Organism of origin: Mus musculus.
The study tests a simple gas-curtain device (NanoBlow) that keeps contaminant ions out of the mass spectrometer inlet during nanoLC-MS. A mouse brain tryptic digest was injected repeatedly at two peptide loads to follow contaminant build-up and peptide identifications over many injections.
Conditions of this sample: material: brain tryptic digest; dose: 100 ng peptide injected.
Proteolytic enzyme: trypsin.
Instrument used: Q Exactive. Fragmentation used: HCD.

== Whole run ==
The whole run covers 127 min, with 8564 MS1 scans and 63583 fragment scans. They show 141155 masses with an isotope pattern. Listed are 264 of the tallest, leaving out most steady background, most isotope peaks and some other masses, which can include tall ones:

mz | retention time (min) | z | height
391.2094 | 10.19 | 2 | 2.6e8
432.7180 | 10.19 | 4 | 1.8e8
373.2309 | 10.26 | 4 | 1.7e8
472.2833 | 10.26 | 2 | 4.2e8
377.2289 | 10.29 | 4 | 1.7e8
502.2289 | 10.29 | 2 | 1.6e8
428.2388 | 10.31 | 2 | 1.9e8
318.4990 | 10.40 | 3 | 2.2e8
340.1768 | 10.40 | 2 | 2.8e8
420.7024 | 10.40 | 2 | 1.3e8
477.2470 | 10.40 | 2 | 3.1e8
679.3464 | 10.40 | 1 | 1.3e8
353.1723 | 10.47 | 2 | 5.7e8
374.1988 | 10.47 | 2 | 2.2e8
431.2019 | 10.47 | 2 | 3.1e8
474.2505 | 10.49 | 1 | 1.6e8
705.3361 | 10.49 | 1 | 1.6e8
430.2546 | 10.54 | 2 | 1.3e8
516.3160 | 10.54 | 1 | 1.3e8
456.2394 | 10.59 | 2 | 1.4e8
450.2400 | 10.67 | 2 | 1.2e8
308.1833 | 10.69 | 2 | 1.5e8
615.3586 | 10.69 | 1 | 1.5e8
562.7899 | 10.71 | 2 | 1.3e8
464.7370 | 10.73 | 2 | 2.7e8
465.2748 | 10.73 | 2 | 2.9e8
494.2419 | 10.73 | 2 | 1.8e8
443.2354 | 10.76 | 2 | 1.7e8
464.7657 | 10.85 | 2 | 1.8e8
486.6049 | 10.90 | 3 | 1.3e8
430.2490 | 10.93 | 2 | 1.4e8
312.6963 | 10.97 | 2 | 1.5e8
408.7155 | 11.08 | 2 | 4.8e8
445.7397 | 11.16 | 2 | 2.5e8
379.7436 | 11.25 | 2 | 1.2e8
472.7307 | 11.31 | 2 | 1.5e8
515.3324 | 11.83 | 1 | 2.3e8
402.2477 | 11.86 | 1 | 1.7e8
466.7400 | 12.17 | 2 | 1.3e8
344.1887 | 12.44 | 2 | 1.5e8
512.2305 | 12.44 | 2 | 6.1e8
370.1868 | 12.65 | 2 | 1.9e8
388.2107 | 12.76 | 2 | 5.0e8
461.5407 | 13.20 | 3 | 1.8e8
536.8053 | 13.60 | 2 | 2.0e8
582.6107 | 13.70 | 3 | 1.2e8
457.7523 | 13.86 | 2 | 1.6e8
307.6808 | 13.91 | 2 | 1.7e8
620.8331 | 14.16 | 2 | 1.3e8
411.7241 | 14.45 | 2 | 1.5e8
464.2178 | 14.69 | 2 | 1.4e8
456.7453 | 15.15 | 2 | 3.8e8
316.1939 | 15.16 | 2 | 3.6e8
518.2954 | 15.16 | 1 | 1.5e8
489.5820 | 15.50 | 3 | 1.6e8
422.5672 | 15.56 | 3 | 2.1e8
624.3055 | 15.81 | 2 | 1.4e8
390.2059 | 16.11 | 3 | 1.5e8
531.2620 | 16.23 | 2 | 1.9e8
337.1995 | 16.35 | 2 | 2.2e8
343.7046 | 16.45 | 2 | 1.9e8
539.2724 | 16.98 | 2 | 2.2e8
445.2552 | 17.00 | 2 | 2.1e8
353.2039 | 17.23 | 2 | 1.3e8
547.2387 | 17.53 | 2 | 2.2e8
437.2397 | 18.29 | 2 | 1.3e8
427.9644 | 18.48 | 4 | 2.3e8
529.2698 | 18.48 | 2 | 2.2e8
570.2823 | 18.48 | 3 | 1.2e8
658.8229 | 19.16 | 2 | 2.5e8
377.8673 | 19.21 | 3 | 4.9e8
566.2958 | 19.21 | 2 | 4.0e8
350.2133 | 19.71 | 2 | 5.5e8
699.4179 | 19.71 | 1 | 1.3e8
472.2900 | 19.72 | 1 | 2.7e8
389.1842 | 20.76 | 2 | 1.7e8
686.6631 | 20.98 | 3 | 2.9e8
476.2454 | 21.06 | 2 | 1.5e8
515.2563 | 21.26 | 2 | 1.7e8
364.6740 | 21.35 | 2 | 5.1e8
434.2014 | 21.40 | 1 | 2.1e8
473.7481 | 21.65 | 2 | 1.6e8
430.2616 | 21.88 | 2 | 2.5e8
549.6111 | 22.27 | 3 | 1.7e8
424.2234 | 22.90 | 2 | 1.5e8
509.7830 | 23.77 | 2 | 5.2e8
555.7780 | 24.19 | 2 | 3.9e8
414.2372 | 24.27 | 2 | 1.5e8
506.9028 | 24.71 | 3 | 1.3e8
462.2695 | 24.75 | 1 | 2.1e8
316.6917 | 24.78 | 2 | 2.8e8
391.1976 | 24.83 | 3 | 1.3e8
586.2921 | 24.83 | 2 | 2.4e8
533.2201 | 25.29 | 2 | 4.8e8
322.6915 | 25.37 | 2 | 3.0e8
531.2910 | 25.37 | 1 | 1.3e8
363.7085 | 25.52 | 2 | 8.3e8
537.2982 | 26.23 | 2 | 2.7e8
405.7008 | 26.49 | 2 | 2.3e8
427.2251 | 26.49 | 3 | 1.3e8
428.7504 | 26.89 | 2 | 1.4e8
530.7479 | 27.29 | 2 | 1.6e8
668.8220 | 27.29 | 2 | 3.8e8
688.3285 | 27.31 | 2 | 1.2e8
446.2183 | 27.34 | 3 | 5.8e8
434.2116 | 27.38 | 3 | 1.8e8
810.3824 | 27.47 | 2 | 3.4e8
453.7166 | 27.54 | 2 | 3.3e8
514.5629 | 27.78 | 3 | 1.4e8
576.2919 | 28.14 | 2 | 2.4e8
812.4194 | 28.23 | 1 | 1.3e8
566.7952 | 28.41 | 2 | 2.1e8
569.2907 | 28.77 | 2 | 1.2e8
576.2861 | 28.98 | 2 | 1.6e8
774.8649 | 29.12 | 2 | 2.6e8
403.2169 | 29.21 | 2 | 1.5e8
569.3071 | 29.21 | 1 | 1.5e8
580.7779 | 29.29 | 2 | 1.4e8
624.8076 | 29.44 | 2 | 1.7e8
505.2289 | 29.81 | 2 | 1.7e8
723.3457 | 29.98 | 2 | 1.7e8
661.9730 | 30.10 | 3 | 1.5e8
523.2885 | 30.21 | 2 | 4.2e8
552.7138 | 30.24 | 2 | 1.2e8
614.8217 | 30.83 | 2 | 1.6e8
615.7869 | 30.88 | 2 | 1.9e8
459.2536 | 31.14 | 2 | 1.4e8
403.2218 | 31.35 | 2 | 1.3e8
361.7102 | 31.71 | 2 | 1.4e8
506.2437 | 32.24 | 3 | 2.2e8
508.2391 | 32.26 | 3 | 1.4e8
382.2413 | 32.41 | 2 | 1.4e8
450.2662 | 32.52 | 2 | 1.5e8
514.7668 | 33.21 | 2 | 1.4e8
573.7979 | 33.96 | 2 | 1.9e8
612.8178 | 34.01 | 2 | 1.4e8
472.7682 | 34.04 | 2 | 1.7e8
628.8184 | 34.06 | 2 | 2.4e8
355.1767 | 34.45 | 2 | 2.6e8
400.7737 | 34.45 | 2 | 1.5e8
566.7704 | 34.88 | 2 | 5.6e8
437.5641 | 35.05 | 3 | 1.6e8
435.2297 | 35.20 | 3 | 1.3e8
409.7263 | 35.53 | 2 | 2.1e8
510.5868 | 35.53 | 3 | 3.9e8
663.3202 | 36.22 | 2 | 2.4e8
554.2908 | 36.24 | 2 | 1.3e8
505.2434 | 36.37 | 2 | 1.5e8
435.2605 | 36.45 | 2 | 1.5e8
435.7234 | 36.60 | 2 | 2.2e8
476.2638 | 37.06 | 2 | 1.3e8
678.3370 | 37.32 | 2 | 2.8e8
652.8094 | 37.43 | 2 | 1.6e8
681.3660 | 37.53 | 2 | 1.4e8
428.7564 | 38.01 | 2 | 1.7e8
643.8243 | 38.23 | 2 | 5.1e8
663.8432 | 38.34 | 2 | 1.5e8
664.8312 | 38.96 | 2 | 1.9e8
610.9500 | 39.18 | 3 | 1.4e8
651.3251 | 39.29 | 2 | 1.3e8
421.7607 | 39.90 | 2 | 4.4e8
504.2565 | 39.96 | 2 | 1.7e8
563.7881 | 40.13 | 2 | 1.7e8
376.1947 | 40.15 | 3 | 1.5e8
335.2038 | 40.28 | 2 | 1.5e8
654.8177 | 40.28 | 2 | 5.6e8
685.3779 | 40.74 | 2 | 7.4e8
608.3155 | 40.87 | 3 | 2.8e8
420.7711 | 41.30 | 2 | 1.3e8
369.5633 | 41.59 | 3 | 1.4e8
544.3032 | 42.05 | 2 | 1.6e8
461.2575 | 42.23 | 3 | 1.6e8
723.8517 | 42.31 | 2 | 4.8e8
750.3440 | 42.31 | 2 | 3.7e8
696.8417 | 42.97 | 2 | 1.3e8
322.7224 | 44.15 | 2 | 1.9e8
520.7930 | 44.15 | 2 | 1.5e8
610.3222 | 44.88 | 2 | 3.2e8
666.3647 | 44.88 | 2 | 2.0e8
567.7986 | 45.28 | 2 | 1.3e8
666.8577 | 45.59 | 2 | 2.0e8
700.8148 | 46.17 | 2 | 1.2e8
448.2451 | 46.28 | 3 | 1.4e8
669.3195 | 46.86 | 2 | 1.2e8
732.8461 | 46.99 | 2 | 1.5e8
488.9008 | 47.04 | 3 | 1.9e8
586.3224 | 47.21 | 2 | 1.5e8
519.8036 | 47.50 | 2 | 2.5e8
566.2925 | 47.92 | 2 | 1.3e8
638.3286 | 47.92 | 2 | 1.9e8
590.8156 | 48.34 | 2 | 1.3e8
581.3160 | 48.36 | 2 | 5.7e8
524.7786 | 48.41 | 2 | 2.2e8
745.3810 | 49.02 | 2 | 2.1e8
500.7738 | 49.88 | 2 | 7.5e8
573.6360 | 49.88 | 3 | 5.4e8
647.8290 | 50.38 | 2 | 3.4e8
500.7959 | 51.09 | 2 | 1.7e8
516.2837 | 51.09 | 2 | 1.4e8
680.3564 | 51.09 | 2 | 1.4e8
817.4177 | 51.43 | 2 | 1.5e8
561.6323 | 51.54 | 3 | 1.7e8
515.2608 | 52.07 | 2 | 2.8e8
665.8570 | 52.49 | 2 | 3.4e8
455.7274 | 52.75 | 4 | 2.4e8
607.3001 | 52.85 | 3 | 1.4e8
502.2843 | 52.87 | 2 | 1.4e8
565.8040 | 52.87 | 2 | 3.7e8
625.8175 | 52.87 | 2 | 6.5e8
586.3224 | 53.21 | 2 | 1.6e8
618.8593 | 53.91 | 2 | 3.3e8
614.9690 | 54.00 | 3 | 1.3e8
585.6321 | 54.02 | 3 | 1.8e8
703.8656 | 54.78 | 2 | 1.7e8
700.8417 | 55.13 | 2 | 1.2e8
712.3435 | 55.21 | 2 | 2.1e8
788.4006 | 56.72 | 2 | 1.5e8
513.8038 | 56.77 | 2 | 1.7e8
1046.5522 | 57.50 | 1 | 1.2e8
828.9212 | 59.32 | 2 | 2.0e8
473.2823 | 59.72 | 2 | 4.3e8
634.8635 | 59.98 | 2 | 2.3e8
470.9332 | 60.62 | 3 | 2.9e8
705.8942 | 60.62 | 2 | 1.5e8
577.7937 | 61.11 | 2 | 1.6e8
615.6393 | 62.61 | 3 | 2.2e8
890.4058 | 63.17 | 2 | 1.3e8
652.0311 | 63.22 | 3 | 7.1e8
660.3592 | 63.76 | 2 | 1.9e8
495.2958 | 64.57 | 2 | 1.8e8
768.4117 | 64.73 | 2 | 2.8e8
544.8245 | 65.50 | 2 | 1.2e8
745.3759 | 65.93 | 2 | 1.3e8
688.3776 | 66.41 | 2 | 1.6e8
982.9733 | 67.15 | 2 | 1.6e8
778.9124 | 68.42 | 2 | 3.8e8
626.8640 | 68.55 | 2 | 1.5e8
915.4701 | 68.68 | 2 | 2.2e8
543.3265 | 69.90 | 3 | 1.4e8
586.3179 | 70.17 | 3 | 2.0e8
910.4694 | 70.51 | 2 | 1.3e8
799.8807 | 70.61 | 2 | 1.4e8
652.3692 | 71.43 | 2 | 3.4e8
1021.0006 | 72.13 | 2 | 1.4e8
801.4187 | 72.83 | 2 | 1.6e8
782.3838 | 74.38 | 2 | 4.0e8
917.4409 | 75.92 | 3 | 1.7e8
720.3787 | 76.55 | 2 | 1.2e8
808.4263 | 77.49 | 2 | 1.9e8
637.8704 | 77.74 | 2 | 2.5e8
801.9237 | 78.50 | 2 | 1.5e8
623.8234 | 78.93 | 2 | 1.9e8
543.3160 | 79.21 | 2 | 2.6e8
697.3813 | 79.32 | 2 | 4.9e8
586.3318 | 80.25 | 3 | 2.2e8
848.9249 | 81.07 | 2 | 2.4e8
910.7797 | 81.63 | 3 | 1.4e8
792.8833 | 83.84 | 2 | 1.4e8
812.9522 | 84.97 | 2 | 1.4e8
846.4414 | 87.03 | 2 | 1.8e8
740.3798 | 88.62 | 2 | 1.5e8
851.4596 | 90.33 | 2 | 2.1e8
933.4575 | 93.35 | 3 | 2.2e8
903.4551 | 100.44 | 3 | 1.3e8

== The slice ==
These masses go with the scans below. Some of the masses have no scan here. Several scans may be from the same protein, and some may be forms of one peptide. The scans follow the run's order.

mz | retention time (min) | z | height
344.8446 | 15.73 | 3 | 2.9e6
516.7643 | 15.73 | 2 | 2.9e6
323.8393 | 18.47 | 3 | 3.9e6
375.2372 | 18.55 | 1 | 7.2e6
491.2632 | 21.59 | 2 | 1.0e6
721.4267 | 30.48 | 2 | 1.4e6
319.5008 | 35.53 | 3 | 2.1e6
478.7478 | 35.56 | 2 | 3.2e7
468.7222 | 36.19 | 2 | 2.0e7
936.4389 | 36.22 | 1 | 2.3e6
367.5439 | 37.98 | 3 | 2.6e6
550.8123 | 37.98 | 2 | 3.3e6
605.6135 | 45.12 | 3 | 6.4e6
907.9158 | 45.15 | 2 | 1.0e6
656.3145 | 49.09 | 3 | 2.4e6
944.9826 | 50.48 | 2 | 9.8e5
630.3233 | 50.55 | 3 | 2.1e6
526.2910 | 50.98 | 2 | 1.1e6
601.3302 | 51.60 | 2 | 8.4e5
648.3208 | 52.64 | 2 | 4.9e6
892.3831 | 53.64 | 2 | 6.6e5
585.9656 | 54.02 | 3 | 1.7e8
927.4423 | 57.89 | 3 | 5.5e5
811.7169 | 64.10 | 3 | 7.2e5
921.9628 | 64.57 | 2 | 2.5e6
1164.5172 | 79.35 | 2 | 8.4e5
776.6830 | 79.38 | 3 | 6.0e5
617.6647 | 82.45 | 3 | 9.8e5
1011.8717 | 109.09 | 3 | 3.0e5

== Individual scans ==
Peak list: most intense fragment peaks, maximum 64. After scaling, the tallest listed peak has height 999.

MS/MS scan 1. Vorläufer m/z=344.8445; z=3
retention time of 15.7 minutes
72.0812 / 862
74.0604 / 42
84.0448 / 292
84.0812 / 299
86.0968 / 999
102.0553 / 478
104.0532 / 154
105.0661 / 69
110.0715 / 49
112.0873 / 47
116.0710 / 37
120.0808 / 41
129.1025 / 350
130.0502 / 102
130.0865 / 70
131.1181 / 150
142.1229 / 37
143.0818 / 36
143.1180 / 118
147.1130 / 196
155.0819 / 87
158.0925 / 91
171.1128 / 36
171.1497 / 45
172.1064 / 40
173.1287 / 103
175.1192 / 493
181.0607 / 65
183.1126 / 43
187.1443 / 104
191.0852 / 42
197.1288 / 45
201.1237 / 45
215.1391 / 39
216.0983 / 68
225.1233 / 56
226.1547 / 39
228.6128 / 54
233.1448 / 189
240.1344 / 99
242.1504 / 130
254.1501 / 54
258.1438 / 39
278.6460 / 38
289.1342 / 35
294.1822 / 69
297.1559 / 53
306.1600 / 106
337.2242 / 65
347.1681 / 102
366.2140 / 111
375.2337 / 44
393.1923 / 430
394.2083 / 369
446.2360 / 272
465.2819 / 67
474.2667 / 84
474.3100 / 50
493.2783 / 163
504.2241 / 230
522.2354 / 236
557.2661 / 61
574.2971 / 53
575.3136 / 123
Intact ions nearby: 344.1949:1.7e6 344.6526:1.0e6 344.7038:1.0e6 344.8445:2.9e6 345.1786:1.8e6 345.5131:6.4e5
Peptide matches: {"EKPGVESMR": "very strong, 99%"}
Protein: Nck-associated protein 1 (Nckap1, P28660)
Peak identities: Imm-V at 72.0812, Imm-E-H2O at 84.0448, Imm-K-NH3 at 84.0812, a1 at 102.0553, Imm-M at 104.0532, Imm-R-NH3 at 112.0873, int PG at 155.0819, y1-NH3 at 158.0925, y1 at 175.1192, int KP at 226.1547, b2-H2O at 240.1344, int PGV at 254.1501, b2 at 258.1438, y2-NH3 at 289.1342, y2 at 306.1600, y3 at 393.1923, b4-H2O at 394.2083, b5-H2O at 493.2783, y4-H2O at 504.2241, y4 at 522.2354

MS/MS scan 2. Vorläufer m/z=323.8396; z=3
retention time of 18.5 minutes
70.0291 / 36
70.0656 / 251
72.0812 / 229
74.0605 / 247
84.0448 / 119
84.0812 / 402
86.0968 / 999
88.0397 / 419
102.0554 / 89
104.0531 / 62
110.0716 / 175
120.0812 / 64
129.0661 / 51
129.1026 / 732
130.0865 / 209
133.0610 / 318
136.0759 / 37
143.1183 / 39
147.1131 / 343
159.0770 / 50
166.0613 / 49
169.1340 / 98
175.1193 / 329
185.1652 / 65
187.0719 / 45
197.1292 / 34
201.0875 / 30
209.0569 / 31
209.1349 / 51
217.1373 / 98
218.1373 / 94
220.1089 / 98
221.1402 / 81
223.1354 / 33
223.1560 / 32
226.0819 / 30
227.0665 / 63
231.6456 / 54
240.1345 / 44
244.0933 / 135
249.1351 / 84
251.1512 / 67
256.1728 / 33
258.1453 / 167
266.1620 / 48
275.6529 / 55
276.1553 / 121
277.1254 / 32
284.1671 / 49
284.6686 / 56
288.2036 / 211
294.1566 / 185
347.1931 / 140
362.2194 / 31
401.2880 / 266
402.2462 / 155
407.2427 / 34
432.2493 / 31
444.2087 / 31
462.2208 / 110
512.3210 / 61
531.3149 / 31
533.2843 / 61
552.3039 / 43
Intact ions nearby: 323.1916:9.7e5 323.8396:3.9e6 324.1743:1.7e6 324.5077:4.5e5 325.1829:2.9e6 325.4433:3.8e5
Peptide matches: {"(cam)-VHLTDAEK": "weak, 55%", "VH(cam)LTDAEK": "very weak, 20%", "none of these": "very weak, 25%"}
Positional isomers that this scan does not fully resolve.
Protein: Hemoglobin subunit beta-1 (Hbb-b1, P02088) (or a close relative), if the peptide is right
Peak identities (first sequence): Imm-V at 72.0812, y1++ at 74.0605, Imm-E-H2O at 84.0448, Imm-K-NH3 at 84.0812, Imm-L/I at 86.0968, Imm-D at 88.0397, Imm-E at 102.0554, Imm-H at 110.0716, a1 at 129.1026, y1-NH3 at 130.0865, y1 at 147.1131, int DA-CO at 159.0770, int DA at 187.0719, int AE at 201.0875, int HL-CO at 223.1560, int HL at 251.1512, y2-H2O at 258.1453, a2 at 266.1620, y2 at 276.1553, b2 at 294.1566, y3 at 347.1931, b3 at 407.2427, y4-H2O at 444.2087, y4 at 462.2208

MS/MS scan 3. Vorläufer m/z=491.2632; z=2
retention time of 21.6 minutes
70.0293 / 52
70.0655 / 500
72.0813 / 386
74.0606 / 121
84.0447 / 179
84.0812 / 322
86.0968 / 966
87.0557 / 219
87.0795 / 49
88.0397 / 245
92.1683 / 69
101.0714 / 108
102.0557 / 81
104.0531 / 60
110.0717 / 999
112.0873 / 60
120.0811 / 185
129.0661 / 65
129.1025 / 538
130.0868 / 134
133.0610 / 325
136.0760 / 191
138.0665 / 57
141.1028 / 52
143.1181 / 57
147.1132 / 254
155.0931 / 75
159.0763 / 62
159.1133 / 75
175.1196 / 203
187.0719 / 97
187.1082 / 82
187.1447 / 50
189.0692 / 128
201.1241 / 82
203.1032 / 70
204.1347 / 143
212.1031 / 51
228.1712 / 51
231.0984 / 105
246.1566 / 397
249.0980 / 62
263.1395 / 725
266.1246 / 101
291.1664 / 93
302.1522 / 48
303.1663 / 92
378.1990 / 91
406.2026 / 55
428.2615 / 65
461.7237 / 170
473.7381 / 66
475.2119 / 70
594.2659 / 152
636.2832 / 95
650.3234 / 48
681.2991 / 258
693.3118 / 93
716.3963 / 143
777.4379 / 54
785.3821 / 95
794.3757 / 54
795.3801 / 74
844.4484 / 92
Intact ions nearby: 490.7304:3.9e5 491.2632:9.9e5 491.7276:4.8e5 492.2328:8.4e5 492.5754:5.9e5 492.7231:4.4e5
Peptide matches: {"HQLLEDAR": "strong, 95%"}
Protein: Liprin-alpha 4 (Ppfia4, B8QI36)
Peak identities: Imm-E-H2O at 84.0447, Imm-L/I at 86.0968, Imm-D at 88.0397, Imm-Q at 101.0714, Imm-E at 102.0557, Imm-H at 110.0717, Imm-R-NH3 at 112.0873, y1 at 175.1196, y2 at 246.1566, b2-NH3 at 249.0980, b2 at 266.1246, y6 at 716.3963, y7 at 844.4484

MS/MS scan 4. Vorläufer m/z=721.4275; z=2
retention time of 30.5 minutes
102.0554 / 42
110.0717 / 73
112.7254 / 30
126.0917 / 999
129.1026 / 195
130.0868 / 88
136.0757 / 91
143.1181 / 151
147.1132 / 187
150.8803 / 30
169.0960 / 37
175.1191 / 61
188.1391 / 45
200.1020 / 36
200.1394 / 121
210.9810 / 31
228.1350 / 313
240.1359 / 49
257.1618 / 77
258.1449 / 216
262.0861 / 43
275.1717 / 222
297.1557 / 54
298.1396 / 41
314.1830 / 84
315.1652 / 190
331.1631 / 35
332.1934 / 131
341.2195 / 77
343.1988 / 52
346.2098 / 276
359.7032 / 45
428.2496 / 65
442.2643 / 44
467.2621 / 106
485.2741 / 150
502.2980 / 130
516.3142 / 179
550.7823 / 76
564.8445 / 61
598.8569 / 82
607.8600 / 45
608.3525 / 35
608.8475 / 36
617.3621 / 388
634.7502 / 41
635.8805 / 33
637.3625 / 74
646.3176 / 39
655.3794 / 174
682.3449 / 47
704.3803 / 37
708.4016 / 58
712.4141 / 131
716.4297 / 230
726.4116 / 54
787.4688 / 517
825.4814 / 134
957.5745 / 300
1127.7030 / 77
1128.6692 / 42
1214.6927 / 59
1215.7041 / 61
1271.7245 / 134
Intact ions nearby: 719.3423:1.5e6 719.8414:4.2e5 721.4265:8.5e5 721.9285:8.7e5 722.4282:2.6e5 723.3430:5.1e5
Peptide matches: {"AKDIINAARASLAK": "strong, 90%"}
Protein: Selenocysteine lyase (Scly, Q9JLI6)
Peak identities: y1-H2O at 129.1026, y1-NH3 at 130.0868, y1 at 147.1132, b2 at 200.1394, b3-H2O at 297.1557, b3-NH3 at 298.1396, b3 at 315.1652, int IIN at 341.2195, int ASLA at 343.1988, b4 at 428.2496, y9-H2O++ at 442.2643, b6-H2O at 637.3625, b6 at 655.3794, b7-H2O at 708.4016, precursor-H2O++ at 712.4141, y7 at 716.4297, b7 at 726.4116, y8 at 787.4688, y11 at 1127.7030

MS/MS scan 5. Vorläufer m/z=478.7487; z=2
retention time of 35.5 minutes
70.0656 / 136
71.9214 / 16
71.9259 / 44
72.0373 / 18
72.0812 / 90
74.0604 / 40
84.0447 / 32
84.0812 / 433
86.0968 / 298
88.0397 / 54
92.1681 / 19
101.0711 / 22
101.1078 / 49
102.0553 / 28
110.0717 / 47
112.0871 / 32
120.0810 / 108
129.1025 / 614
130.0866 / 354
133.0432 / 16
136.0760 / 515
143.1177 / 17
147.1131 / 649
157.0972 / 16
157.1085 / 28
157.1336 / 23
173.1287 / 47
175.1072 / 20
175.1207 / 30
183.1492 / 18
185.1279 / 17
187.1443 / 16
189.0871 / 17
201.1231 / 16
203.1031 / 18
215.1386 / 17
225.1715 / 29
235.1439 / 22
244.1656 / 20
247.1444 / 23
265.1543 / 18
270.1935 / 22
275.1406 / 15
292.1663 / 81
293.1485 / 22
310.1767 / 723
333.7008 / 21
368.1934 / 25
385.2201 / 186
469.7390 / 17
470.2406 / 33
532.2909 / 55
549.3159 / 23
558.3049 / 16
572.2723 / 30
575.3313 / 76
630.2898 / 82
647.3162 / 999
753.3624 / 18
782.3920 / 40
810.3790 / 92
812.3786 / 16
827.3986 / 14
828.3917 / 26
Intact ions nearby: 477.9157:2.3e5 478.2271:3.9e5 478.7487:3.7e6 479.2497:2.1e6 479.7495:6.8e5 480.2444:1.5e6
Peptide matches: {"RLDFDYK": "very strong, 99%"}
Protein: Endophilin-A1 (Sh3gl2, Q62420) (or a close relative)
Peak identities: Imm-K-NH3 at 84.0812, Imm-L/I at 86.0968, Imm-D at 88.0397, Imm-K at 101.1078, Imm-R-NH3 at 112.0871, Imm-F at 120.0810, y1-H2O at 129.1025, y1-NH3 at 130.0866, Imm-Y at 136.0760, y1 at 147.1131, b2 at 270.1935, y2-H2O at 292.1663, y2-NH3 at 293.1485, y2 at 310.1767, b3-NH3 at 368.1934, b3 at 385.2201, precursor-H2O++ at 469.7390, b4 at 532.2909, y4 at 572.2723, b5-NH3 at 630.2898, b5 at 647.3162, b6 at 810.3790

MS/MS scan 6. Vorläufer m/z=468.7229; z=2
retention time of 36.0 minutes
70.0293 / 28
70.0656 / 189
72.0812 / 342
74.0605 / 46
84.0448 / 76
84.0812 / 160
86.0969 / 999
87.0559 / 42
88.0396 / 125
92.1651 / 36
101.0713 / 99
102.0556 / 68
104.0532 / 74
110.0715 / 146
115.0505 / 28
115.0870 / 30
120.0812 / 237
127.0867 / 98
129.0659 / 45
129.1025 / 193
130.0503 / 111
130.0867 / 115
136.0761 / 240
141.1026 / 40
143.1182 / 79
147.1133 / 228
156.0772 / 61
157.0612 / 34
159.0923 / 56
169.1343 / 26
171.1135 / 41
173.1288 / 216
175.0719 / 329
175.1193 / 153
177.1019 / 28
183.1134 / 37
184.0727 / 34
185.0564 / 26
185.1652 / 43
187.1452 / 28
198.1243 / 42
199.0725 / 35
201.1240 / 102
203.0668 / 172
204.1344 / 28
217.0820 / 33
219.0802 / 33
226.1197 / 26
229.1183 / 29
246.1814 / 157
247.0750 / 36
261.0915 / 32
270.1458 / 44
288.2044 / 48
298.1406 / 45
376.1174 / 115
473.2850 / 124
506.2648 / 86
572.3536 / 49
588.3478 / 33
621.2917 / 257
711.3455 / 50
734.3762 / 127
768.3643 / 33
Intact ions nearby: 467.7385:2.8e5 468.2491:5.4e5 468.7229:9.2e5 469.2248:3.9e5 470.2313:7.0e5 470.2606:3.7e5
Peptide matches: {"DSLDMEVK": "very strong, 99%"}
Protein: Endophilin-A1 (Sh3gl2, Q62420)
Peak identities: Imm-V at 72.0812, Imm-E-H2O at 84.0448, Imm-K-NH3 at 84.0812, Imm-L/I at 86.0969, a1 at 88.0396, Imm-E at 102.0556, Imm-M at 104.0532, y1-H2O at 129.1025, y1-NH3 at 130.0867, y1 at 147.1133, int SL-CO at 173.1288, a2 at 175.0719, int SL-H2O at 183.1134, b2-H2O at 185.0564, int SL at 201.1240, b2 at 203.0668, int DM-CO at 219.0802, int LD at 229.1183, y2 at 246.1814, int DM at 247.0750, int ME at 261.0915, b3-H2O at 298.1406, int DME at 376.1174, y4 at 506.2648, y5 at 621.2917, y6 at 734.3762

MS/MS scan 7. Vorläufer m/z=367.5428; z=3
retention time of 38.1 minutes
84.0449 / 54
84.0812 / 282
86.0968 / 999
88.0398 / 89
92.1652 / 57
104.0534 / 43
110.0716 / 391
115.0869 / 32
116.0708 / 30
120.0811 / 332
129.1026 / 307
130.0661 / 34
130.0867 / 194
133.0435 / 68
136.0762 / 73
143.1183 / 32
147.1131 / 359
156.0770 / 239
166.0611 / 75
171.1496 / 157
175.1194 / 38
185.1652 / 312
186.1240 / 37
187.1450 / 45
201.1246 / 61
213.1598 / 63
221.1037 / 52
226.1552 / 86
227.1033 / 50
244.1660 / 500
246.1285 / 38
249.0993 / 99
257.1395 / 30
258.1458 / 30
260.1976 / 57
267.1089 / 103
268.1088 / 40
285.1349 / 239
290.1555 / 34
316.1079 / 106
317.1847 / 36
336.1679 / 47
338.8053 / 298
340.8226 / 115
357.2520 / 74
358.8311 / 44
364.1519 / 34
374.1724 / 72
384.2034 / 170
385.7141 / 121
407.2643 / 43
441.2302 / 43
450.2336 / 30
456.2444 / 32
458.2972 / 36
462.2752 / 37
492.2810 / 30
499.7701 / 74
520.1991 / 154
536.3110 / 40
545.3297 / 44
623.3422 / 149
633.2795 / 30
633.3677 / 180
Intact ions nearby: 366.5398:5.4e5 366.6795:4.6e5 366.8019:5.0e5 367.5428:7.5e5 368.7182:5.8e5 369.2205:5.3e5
Peptide matches: {"FHVATSTLPK": "very strong, 99%"}
Protein: G-protein coupled receptor 37-like 1 (Gpr37l1, Q99JG2)
Peak identities: Imm-K-NH3 at 84.0812, Imm-L/I at 86.0968, Imm-H at 110.0716, Imm-F at 120.0811, y1-H2O at 129.1026, y1-NH3 at 130.0867, y1 at 147.1131, y2-H2O at 226.1552, y2 at 244.1660, a2 at 257.1395, b2 at 285.1349, y3 at 357.2520, b3 at 384.2034, y4 at 458.2972, y5 at 545.3297

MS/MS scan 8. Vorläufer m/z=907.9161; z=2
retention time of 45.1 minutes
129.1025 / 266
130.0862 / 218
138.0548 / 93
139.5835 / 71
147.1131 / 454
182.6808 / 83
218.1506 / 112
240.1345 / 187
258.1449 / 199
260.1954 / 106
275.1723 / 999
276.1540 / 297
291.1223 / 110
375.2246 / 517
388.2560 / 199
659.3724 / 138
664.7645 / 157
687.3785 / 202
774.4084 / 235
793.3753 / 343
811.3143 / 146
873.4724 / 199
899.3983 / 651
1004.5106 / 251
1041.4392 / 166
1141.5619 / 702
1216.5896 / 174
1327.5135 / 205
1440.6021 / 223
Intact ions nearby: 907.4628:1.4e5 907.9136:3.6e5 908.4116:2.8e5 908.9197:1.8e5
Peptide matches: {"NDGNC(cam)IHMVDNGIVEK": "very strong, 99%"}
Protein: Rap1 GTPase-GDP dissociation stimulator 1 (Rap1gds1, E9Q912)
Peak identities: y1-H2O at 129.1025, y1-NH3 at 130.0862, y1 at 147.1131, y2-H2O at 258.1449, y2 at 276.1540, y3 at 375.2246, y6 at 659.3724, y7 at 774.4084, y14++ at 793.3753, b7 at 811.3143, y8 at 873.4724, precursor-NH3++ at 899.3983, y9 at 1004.5106, b9 at 1041.4392, y10 at 1141.5619, b12 at 1327.5135, b13 at 1440.6021

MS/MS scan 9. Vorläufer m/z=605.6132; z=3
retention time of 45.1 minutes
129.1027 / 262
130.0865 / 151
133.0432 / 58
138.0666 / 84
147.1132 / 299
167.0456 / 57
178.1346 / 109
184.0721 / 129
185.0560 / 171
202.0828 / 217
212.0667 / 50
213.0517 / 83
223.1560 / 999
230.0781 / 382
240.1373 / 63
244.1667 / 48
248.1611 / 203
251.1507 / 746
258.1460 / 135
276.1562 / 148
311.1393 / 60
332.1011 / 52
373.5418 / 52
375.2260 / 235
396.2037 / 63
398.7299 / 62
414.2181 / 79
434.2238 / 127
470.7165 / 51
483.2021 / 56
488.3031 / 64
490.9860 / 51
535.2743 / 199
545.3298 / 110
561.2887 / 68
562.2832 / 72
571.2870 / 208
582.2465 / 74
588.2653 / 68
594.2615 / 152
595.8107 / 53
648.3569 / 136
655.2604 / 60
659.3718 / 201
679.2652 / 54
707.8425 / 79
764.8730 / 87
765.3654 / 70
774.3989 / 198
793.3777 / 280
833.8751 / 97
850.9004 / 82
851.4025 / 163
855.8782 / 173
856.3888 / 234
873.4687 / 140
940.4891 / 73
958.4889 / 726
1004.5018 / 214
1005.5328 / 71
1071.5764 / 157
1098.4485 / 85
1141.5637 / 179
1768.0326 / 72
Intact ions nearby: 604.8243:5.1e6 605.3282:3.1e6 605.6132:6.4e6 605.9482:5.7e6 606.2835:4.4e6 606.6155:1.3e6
The same neutral mass as scan 8, at another charge and at about the same time. Recurring here: that scan's y2, y3, y6, y7, y8, y9, y10 and y14++.
Peptide matches: {"NDGNC(cam)IHMVDNGIVEK": "very strong, 99%"}
Protein: Rap1 GTPase-GDP dissociation stimulator 1 (Rap1gds1, E9Q912)
Peak identities: y1-H2O at 129.1027, y1-NH3 at 130.0865, Imm-C(cam) at 133.0432, y1 at 147.1132, a2 at 202.0828, b2-H2O at 212.0667, b2-NH3 at 213.0517, b2 at 230.0781, y2-H2O at 258.1460, y2 at 276.1562, int GNC(cam) at 332.1011, y3 at 375.2260, int HMVD at 483.2021, y4 at 488.3031, y5 at 545.3298, y10-H2O++ at 562.2832, y10++ at 571.2870, b12-H2O++ at 655.2604, y6 at 659.3718, y12++ at 707.8425, y13++ at 764.8730, y7 at 774.3989, y14++ at 793.3777, y15++ at 850.9004, y15++ isotope at 851.4025, y8 at 873.4687, y9 at 1004.5018, y10 at 1141.5637
Likely co-fragmented peptide: HIYFITGETK (2+), giving y2 at 248.1611, b2 at 251.1507, y4 at 434.2238, y5 at 535.2743, y6 at 648.3569, y8 at 958.4889, y9 at 1071.5764

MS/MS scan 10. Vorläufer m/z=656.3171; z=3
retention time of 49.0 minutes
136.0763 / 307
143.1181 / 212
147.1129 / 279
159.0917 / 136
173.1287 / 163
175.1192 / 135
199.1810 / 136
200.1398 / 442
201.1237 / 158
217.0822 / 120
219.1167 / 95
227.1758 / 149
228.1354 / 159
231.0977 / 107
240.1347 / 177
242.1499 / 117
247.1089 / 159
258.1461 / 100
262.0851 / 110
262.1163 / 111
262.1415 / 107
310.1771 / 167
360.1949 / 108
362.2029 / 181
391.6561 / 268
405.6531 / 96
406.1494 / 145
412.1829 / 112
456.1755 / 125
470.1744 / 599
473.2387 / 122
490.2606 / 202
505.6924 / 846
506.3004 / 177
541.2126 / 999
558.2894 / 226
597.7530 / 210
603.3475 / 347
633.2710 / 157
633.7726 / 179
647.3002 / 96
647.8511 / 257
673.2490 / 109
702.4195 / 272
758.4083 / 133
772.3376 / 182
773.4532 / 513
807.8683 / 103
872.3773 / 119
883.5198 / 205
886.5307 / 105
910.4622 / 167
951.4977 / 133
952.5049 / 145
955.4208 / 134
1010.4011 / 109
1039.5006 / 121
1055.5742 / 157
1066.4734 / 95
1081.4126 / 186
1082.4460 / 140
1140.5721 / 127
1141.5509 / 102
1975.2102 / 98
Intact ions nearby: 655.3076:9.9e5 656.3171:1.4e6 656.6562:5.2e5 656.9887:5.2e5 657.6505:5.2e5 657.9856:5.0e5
Peptide matches: {"(pyro)-QYC(cam)HTHEAALAVIQSQK": "strong, 90%"}
Protein: C-type lectin domain family 2 member L (Clec2l, P0C7M9)
Peak identities: Imm-Y at 136.0763, y1 at 147.1129, int IQ at 242.1499, a2 at 247.1089, y2-NH3 at 258.1461, y3 at 362.2029, b6++ at 405.6531, b7++ at 470.1744, y4-NH3 at 473.2387, y4 at 490.2606, b8++ at 505.6924, y10-NH3++ at 506.3004, b9++ at 541.2126, b10++ at 597.7530, y5 at 603.3475, b11++ at 633.2710, b11++ isotope at 633.7726, y12++ at 647.8511, b5 at 673.2490, y6 at 702.4195, y14-NH3++ at 758.4083, y7 at 773.4532, y8 at 886.5307, b9 at 1081.4126

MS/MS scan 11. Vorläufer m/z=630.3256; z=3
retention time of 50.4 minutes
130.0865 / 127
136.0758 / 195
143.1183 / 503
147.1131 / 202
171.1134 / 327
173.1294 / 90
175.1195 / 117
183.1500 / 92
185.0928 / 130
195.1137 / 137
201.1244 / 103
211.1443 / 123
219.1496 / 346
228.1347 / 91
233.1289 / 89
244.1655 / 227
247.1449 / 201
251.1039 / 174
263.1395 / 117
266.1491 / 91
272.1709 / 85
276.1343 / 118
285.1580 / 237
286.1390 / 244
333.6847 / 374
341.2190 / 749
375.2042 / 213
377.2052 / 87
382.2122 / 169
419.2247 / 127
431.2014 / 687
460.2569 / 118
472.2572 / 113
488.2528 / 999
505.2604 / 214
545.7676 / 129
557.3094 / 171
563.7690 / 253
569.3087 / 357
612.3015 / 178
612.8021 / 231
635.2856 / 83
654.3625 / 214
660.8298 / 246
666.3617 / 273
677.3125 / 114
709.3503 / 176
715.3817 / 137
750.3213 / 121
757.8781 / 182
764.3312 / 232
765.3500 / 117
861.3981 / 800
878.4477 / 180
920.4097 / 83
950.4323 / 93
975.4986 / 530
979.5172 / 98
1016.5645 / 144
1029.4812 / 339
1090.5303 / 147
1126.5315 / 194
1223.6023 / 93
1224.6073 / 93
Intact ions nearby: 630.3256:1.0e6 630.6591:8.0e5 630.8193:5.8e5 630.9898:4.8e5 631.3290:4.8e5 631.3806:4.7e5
Peptide matches: {"VFQPPPPPPAPSGDGATEK": "very strong, 99%"}
Protein: Neurabin-2 (Ppp1r9b, Q6R891)
Peak identities: y1-NH3 at 130.0865, y1 at 147.1131, int PS at 185.0928, int PP at 195.1137, a2 at 219.1496, b2 at 247.1449, int PPA at 266.1491, int FQ at 276.1343, b3 at 375.2042, y3 at 377.2052, y9++ at 431.2014, int PPPPA at 460.2569, b4 at 472.2572, y5 at 505.2604, int PPPPPA at 557.3094, y12++ at 563.7690, b5 at 569.3087, y13++ at 612.3015, y13++ isotope at 612.8021, y14++ at 660.8298, b6 at 666.3617, y7 at 677.3125, y15++ at 709.3503, y16++ at 757.8781, y8 at 764.3312, y9 at 861.3981, y11 at 1029.4812, y12 at 1126.5315, y13 at 1223.6023, y13 isotope at 1224.6073
Likely co-fragmented peptide: GLDPYNM(ox)LPPK (2+), giving b2 at 171.1134, y2 at 244.1655, b3 at 286.1390, y3 at 341.2190, y6 at 715.3817, y7 at 878.4477, y8 at 975.4986, y9 at 1090.5303

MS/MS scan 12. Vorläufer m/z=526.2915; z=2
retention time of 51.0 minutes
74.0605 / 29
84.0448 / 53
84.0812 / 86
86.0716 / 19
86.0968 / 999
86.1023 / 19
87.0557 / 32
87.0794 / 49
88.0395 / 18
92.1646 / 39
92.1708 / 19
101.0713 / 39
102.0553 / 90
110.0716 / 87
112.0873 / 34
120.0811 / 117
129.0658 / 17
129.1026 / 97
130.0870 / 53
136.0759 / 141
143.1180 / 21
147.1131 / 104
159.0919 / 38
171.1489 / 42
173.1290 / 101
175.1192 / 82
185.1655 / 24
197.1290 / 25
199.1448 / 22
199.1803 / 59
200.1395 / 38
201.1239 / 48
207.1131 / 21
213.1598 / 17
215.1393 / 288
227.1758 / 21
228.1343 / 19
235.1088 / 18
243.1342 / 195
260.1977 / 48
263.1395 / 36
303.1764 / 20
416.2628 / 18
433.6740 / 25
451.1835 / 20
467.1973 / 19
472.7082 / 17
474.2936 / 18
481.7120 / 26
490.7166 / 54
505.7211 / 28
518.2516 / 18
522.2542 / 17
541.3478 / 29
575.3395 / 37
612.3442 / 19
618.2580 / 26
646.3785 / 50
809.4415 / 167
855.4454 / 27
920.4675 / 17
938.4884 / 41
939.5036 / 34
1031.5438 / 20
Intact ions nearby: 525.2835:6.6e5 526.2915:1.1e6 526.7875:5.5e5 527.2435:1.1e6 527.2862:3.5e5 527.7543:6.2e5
Peptide matches: {"LEYATDVLK": "very strong, 99%"}
Protein: Plexin-A4 (Plxna4, Q80UG2) (or a close relative)
Peak identities: Imm-T at 74.0605, Imm-E-H2O at 84.0448, Imm-K-NH3 at 84.0812, Imm-L/I at 86.0968, Imm-D at 88.0395, Imm-E at 102.0553, y1-H2O at 129.1026, y1-NH3 at 130.0870, Imm-Y at 136.0759, y1 at 147.1131, int VL-CO at 185.1655, int YA-CO at 207.1131, int VL at 213.1598, a2 at 215.1393, int YA at 235.1088, b2 at 243.1342, y2 at 260.1977, int YATD at 451.1835, y4 at 474.2936, y5 at 575.3395, y6 at 646.3785, y7 at 809.4415, y8-H2O at 920.4675, y8 at 938.4884

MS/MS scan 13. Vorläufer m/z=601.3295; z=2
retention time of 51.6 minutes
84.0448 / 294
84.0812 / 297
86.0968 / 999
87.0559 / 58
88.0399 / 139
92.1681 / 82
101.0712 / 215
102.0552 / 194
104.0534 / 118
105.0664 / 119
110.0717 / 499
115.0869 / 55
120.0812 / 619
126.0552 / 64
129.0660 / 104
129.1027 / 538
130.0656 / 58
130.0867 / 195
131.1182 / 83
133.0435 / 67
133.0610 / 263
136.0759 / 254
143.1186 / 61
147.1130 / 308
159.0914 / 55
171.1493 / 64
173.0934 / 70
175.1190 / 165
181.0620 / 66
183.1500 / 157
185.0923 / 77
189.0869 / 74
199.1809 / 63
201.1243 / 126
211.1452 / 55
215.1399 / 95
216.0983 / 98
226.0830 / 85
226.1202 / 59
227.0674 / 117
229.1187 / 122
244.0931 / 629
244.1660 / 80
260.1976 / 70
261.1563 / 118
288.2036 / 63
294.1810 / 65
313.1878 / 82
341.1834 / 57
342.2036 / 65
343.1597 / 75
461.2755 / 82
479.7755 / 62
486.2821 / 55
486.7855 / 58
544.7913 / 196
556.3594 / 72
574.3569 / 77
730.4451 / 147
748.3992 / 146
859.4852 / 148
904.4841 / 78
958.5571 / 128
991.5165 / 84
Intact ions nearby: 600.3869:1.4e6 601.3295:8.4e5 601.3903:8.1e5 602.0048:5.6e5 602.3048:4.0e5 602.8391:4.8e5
Peptide matches: {"DQVEGVLSINK": "very strong, 99%"}
Protein: DnaJ homolog subfamily B member 14 (Dnajb14, Q149L6)
Peak identities: Imm-E-H2O at 84.0448, Imm-K-NH3 at 84.0812, Imm-L/I at 86.0968, Imm-N at 87.0559, a1 at 88.0399, Imm-Q at 101.0712, Imm-E at 102.0552, y1-H2O at 129.1027, y1-NH3 at 130.0867, y1 at 147.1130, a2 at 216.0983, b2-H2O at 226.0830, b2-NH3 at 227.0674, b2 at 244.0931, y2 at 261.1563, b3 at 343.1597, y4 at 461.2755, y5 at 574.3569, y7 at 730.4451, y8 at 859.4852, y9 at 958.5571

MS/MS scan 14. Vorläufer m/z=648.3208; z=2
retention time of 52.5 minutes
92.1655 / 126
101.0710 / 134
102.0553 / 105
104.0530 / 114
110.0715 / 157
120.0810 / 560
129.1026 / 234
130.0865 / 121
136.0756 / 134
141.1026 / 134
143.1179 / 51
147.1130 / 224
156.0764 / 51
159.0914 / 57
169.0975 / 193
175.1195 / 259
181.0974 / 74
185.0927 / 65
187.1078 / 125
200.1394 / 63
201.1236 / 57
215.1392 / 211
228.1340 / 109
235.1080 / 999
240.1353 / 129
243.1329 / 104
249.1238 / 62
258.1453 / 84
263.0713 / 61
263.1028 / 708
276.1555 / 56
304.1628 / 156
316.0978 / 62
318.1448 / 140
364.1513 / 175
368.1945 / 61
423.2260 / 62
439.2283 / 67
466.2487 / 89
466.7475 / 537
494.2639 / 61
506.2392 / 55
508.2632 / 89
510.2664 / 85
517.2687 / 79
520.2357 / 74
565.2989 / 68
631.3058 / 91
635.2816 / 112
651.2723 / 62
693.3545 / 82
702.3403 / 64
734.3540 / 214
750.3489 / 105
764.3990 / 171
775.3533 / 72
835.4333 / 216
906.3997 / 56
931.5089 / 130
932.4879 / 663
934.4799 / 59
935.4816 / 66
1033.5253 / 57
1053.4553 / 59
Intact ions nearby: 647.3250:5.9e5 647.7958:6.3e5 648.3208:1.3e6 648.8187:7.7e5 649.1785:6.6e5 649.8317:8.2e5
Peptide matches: {"DFTPAAQAAFQ(deam)K": "very strong, 99%"}
Protein: Hemoglobin subunit beta-1 (Hbb-b1, P02088) (or a close relative)
Peak identities: Imm-Q at 101.0710, Imm-F at 120.0810, y1-H2O at 129.1026, y1-NH3 at 130.0865, int PA-CO at 141.1026, y1 at 147.1130, int PA at 169.0975, a2 at 235.1080, int PAA at 240.1353, int FT at 249.1238, y2-H2O at 258.1453, b2 at 263.1028, y2 at 276.1555, b3 at 364.1513, int PAAQ at 368.1945, y3 at 423.2260, int PAAQA at 439.2283, y9++ at 466.7475, y4 at 494.2639, y10-H2O++ at 508.2632, int PAAQAA at 510.2664, y10++ at 517.2687, y5 at 565.2989, y6 at 693.3545, y7 at 764.3990, y8 at 835.4333, y9 at 932.4879, y10 at 1033.5253

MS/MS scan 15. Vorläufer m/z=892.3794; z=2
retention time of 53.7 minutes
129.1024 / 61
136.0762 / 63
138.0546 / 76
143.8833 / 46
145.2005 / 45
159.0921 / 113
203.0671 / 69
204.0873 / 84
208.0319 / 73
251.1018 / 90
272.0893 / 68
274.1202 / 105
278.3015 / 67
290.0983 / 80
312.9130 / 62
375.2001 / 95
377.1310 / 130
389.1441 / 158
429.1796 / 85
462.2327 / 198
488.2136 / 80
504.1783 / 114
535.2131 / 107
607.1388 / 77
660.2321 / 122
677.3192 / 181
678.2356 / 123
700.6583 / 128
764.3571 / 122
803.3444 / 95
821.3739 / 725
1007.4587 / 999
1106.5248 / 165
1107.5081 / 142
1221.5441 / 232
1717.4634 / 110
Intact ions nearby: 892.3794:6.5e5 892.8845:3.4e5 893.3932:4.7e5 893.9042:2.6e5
Peptide matches: {"SSDSWDVWGSGSASNNK": "very strong, 99%"}
Protein: ADP-ribosylation factor GTPase-activating protein 1 (Arfgap1, Q9EPJ9)
Peak identities: y1-H2O at 129.1024, Imm-W at 159.0921, int SD at 203.0671, b3-H2O at 272.0893, int SW at 274.1202, b3 at 290.0983, y3 at 375.2001, b4 at 377.1310, int DSW at 389.1441, y4 at 462.2327, int SWDV at 488.2136, b6-H2O at 660.2321, y7 at 677.3192, b6 at 678.2356, y8 at 764.3571, y9 at 821.3739, y10 at 1007.4587, y11 at 1106.5248, y12 at 1221.5441

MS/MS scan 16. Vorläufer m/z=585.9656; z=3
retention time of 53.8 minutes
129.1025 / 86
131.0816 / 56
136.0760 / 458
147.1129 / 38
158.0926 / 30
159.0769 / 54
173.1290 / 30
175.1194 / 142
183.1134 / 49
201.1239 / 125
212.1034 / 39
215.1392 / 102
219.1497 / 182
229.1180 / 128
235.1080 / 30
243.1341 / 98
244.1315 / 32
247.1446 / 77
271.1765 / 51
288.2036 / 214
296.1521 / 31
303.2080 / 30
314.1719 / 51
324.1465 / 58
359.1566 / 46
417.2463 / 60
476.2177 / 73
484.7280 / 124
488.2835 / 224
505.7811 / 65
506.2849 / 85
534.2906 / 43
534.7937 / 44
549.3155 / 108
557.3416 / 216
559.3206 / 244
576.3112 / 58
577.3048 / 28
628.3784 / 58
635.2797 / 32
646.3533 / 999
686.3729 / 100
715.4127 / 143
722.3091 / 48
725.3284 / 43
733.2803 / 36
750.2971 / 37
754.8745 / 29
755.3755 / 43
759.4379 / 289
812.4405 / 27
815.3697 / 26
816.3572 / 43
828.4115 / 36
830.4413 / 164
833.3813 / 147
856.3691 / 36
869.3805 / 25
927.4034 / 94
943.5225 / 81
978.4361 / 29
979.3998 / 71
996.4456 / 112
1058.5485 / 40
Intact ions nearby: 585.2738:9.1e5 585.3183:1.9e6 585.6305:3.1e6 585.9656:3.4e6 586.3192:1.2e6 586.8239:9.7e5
Peptide matches: no confident match

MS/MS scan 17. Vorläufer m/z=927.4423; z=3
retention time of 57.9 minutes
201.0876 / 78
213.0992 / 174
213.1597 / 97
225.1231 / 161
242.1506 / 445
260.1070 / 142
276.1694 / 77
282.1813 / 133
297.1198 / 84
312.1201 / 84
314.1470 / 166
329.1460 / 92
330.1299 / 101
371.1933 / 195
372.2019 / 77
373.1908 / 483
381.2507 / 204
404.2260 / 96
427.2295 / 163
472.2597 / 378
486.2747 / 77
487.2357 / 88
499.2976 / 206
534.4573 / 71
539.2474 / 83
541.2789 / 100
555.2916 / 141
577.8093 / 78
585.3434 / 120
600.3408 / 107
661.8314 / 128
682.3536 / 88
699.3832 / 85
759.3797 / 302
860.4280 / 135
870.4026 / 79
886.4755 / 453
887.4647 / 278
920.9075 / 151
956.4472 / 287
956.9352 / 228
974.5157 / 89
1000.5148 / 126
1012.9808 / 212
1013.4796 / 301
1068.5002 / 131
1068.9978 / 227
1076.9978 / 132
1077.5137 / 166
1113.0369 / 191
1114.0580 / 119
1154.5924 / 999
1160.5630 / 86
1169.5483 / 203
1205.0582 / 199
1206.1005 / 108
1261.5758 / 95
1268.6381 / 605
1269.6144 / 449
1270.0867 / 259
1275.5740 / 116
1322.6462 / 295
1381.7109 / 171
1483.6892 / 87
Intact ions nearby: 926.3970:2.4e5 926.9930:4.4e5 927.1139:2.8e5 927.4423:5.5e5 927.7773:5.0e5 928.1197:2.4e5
Peptide matches: {"LQEANAQLAEQTC(cam)PHDLEMTPVQR with an M+1 precursor": "weak, 40%", "LQEANAQ(deam)LAEQTC(cam)PHDLEMTPVQR": "very weak, 30%", "LQEAN(deam)AQLAEQTC(cam)PHDLEMTPVQR": "very weak, 5%", "LQEANAQLAEQ(deam)TC(cam)PHDLEMTPVQR": "very weak, 5%"}
Protein: Lethal(2) giant larvae protein homolog 1 (Llgl1, Q80Y17)
Peak identities (first sequence): b2-NH3 at 225.1231, b2 at 242.1506, int NAQ at 314.1470, int QEA at 329.1460, b3 at 371.1933, int NAQL at 427.2295, y4 at 499.2976, b5-NH3 at 539.2474, y5 at 600.3408, y11++ at 661.8314, y7 at 860.4280, y15++ at 920.9075, y16++ at 956.4472, y17++ at 1012.9808, y17++ isotope at 1013.4796, y18-NH3++ at 1068.5002, y18-NH3++ isotope at 1068.9978, y18++ at 1076.9978, y20-H2O++ at 1160.5630, y20++ at 1169.5483, y21++ at 1205.0582, y22++ at 1269.6144, y11 at 1322.6462

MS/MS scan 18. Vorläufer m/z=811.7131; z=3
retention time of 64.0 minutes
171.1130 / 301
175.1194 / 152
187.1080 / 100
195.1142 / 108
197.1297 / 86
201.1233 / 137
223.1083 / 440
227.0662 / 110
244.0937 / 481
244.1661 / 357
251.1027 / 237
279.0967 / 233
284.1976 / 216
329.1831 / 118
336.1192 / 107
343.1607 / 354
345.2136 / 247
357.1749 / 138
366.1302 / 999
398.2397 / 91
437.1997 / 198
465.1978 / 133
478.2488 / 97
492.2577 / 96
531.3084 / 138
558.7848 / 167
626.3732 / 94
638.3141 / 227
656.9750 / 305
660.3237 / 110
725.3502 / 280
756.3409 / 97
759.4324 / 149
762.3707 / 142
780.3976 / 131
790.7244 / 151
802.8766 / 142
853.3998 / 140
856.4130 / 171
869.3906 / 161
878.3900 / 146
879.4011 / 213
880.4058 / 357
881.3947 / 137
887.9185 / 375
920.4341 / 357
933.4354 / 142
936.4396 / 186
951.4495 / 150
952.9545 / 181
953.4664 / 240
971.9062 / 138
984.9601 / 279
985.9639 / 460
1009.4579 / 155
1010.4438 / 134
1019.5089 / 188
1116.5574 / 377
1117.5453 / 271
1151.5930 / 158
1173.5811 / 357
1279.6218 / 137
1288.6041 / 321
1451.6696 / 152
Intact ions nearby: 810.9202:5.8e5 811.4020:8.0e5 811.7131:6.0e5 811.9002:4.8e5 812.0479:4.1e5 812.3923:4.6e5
Peptide matches: {"SYDVPPPPM(ox)EPDHPFYSNISK": "very weak, 35%", "none of these": "moderate, 65%"}
Protein: Phosphoglycerate mutase 1 (Pgam1, Q9DBJ1), if the peptide is right
Peak identities: a2 at 223.1083, b2 at 251.1027, b3 at 366.1302, b4 at 465.1978, y8++ at 478.2488, b8 at 853.3998, y15-NH3++ at 879.4011, y15++ at 887.9185, y16++ at 936.4396, y17++ at 984.9601

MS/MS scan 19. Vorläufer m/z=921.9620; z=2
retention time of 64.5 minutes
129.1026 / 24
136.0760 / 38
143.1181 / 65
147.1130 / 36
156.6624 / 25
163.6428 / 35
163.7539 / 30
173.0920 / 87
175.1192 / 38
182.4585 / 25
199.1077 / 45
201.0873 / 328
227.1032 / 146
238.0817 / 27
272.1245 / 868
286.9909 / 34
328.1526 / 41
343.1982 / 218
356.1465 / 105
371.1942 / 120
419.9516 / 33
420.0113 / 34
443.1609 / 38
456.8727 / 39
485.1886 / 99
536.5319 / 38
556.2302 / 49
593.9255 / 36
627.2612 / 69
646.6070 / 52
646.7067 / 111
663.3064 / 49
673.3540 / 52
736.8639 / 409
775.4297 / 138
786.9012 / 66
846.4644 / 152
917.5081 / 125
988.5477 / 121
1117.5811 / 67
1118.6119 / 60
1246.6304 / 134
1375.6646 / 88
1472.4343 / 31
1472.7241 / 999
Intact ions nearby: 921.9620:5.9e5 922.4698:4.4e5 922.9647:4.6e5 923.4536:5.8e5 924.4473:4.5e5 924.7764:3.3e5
Peptide matches: {"AEAVPEEEAAASVATLER": "very strong, 99%"}
Protein: Neurabin-2 (Ppp1r9b, Q6R891)
Peak identities: a2 at 173.0920, y1 at 175.1192, int PE-CO at 199.1077, b2 at 201.0873, int PE at 227.1032, b3 at 272.1245, a4 at 343.1982, int PEE at 356.1465, b4 at 371.1942, int PEEE at 485.1886, int PEEEAA at 627.2612, y14++ at 736.8639, y7 at 775.4297, y8 at 846.4644, y9 at 917.5081, y10 at 988.5477, y11 at 1117.5811, y12 at 1246.6304, y13 at 1375.6646, y14 at 1472.7241

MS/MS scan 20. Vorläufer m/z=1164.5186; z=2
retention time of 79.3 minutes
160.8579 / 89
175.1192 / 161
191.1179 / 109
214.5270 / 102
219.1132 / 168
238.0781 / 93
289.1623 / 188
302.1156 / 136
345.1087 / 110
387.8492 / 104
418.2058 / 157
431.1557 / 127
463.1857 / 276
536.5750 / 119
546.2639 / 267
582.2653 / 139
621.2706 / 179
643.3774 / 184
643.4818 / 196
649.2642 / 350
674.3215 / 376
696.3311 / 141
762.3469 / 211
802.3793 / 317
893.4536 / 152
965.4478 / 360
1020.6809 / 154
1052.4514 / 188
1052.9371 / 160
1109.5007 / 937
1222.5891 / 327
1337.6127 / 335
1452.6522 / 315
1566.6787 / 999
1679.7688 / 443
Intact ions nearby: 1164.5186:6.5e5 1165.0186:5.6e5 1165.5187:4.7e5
Peptide matches: {"AFEDWLNDDLGSYQGAQENR": "very strong, 99%"}
Protein: ADP-ribosylation factor GTPase-activating protein 1 (Arfgap1, Q9EPJ9)
Peak identities: y1 at 175.1192, a2 at 191.1179, b2 at 219.1132, y2 at 289.1623, int DW at 302.1156, y3 at 418.2058, int EDW at 431.1557, b4 at 463.1857, y4 at 546.2639, a5 at 621.2706, b5 at 649.2642, y6 at 674.3215, b6 at 762.3469, y7 at 802.3793, y8 at 965.4478, y10 at 1109.5007, y11 at 1222.5891, y12 at 1337.6127, y13 at 1452.6522, y14 at 1566.6787, y15 at 1679.7688

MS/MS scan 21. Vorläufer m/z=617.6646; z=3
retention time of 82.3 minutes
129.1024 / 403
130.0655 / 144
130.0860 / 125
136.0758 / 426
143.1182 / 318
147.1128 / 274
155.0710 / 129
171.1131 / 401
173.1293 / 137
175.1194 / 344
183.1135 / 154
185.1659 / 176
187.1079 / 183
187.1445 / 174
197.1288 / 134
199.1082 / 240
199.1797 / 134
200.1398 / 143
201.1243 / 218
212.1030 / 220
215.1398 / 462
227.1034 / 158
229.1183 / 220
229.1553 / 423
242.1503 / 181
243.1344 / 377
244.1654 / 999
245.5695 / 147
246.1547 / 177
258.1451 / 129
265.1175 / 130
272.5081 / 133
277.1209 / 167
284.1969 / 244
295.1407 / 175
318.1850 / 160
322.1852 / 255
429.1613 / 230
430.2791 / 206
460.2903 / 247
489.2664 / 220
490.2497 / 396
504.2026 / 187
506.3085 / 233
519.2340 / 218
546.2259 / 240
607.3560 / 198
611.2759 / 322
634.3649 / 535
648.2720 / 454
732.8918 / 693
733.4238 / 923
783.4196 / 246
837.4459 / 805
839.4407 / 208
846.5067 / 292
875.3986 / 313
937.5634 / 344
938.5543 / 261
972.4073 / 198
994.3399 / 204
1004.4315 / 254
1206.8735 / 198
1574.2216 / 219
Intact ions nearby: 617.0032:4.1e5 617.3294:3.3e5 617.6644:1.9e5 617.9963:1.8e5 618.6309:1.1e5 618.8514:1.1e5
Peptide matches: unidentified

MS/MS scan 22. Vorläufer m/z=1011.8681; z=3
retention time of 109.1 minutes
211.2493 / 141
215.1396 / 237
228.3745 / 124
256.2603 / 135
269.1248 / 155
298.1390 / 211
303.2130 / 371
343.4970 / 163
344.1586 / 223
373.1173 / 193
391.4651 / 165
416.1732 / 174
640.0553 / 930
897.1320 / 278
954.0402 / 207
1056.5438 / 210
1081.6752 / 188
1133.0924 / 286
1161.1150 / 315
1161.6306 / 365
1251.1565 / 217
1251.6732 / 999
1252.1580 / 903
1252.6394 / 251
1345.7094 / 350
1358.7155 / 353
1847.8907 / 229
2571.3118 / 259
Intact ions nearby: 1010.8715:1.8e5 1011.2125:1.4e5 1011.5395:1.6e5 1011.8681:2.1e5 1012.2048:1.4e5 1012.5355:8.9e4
Peptide matches: {"AGGSAPEAAGSAEAPLQYSLLLQ(deam)YLVGDKR": "very weak, 30%", "AGGSAPEAAGSAEAPLQ(deam)YSLLLQYLVGDKR": "very weak, 25%", "none of these": "weak, 45%"}
Positional isomers that this scan does not fully resolve.
Protein: Mitochondrial import inner membrane translocase subunit Tim22 (Timm22, Q9CQ85), if the peptide is right
Peak identities (first sequence): int APE at 298.1390, y2 at 303.2130, b5 at 344.1586, y16++ at 954.0402, y20++ at 1133.0924, y21++ at 1161.6306, y25++ at 1345.7094

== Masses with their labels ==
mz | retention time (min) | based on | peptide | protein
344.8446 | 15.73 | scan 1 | EKPGVESMR | Nckap1
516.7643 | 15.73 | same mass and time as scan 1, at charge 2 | EKPGVESMR | Nckap1
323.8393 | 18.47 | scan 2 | (cam)-VHLTDAEK (uncertain) | Hbb-b1 (or a close relative), if the peptide is right
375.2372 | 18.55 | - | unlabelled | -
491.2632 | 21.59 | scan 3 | HQLLEDAR | Ppfia4
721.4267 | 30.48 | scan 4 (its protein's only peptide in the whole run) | AKDIINAARASLAK | Scly (rests on one peptide)
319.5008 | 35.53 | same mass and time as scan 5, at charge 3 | RLDFDYK | Sh3gl2 (or a close relative)
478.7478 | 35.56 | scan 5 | RLDFDYK | Sh3gl2 (or a close relative)
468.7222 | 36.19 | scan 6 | DSLDMEVK | Sh3gl2
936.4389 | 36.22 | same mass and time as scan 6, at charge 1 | DSLDMEVK | Sh3gl2
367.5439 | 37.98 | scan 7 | FHVATSTLPK | Gpr37l1
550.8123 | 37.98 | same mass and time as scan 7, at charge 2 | FHVATSTLPK | Gpr37l1
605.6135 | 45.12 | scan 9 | NDGNC(cam)IHMVDNGIVEK | Rap1gds1
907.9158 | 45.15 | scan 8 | NDGNC(cam)IHMVDNGIVEK | Rap1gds1
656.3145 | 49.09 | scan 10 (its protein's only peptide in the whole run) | (pyro)-QYC(cam)HTHEAALAVIQSQK | Clec2l (rests on one peptide)
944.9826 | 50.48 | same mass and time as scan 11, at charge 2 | VFQPPPPPPAPSGDGATEK | Ppp1r9b
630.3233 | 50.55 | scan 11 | VFQPPPPPPAPSGDGATEK | Ppp1r9b
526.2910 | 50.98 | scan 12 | LEYATDVLK | Plxna4 (or a close relative)
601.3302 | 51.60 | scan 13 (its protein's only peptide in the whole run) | DQVEGVLSINK | Dnajb14 (rests on one peptide)
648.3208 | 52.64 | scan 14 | DFTPAAQAAFQ(deam)K | Hbb-b1 (or a close relative)
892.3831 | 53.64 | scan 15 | SSDSWDVWGSGSASNNK | Arfgap1
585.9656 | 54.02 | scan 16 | unlabelled | -
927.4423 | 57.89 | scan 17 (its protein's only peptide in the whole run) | LQEANAQLAEQTC(cam)PHDLEMTPVQR with an M+1 precursor (modification uncertain) | Llgl1 (rests on one peptide)
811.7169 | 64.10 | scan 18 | SYDVPPPPM(ox)EPDHPFYSNISK (only a guess) | Pgam1, if the peptide is right
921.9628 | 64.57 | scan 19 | AEAVPEEEAAASVATLER | Ppp1r9b
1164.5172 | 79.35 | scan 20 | AFEDWLNDDLGSYQGAQENR | Arfgap1
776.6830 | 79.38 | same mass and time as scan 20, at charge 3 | AFEDWLNDDLGSYQGAQENR | Arfgap1
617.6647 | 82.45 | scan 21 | unlabelled | -
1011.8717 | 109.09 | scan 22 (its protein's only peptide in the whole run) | AGGSAPEAAGSAEAPLQYSLLLQ(deam)YLVGDKR (only a guess) | Timm22, if the peptide is right (rests on one peptide)

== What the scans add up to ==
- Scans 5 and 6: 2 peptides of Endophilin-A1 (Sh3gl2, Q62420). These scans cover residues 129-136 and 165-171 of its 352 residues. 1 of the peptides could also come from a close relative.
- Scans 11 and 19: 2 peptides of Neurabin-2 (Ppp1r9b, Q6R891). These scans cover residues 250-268 and 347-364 of its 817 residues.
- Scans 15 and 20: 2 peptides of ADP-ribosylation factor GTPase-activating protein 1 (Arfgap1, Q9EPJ9). These scans cover residues 163-182 and 359-375 of its 414 residues.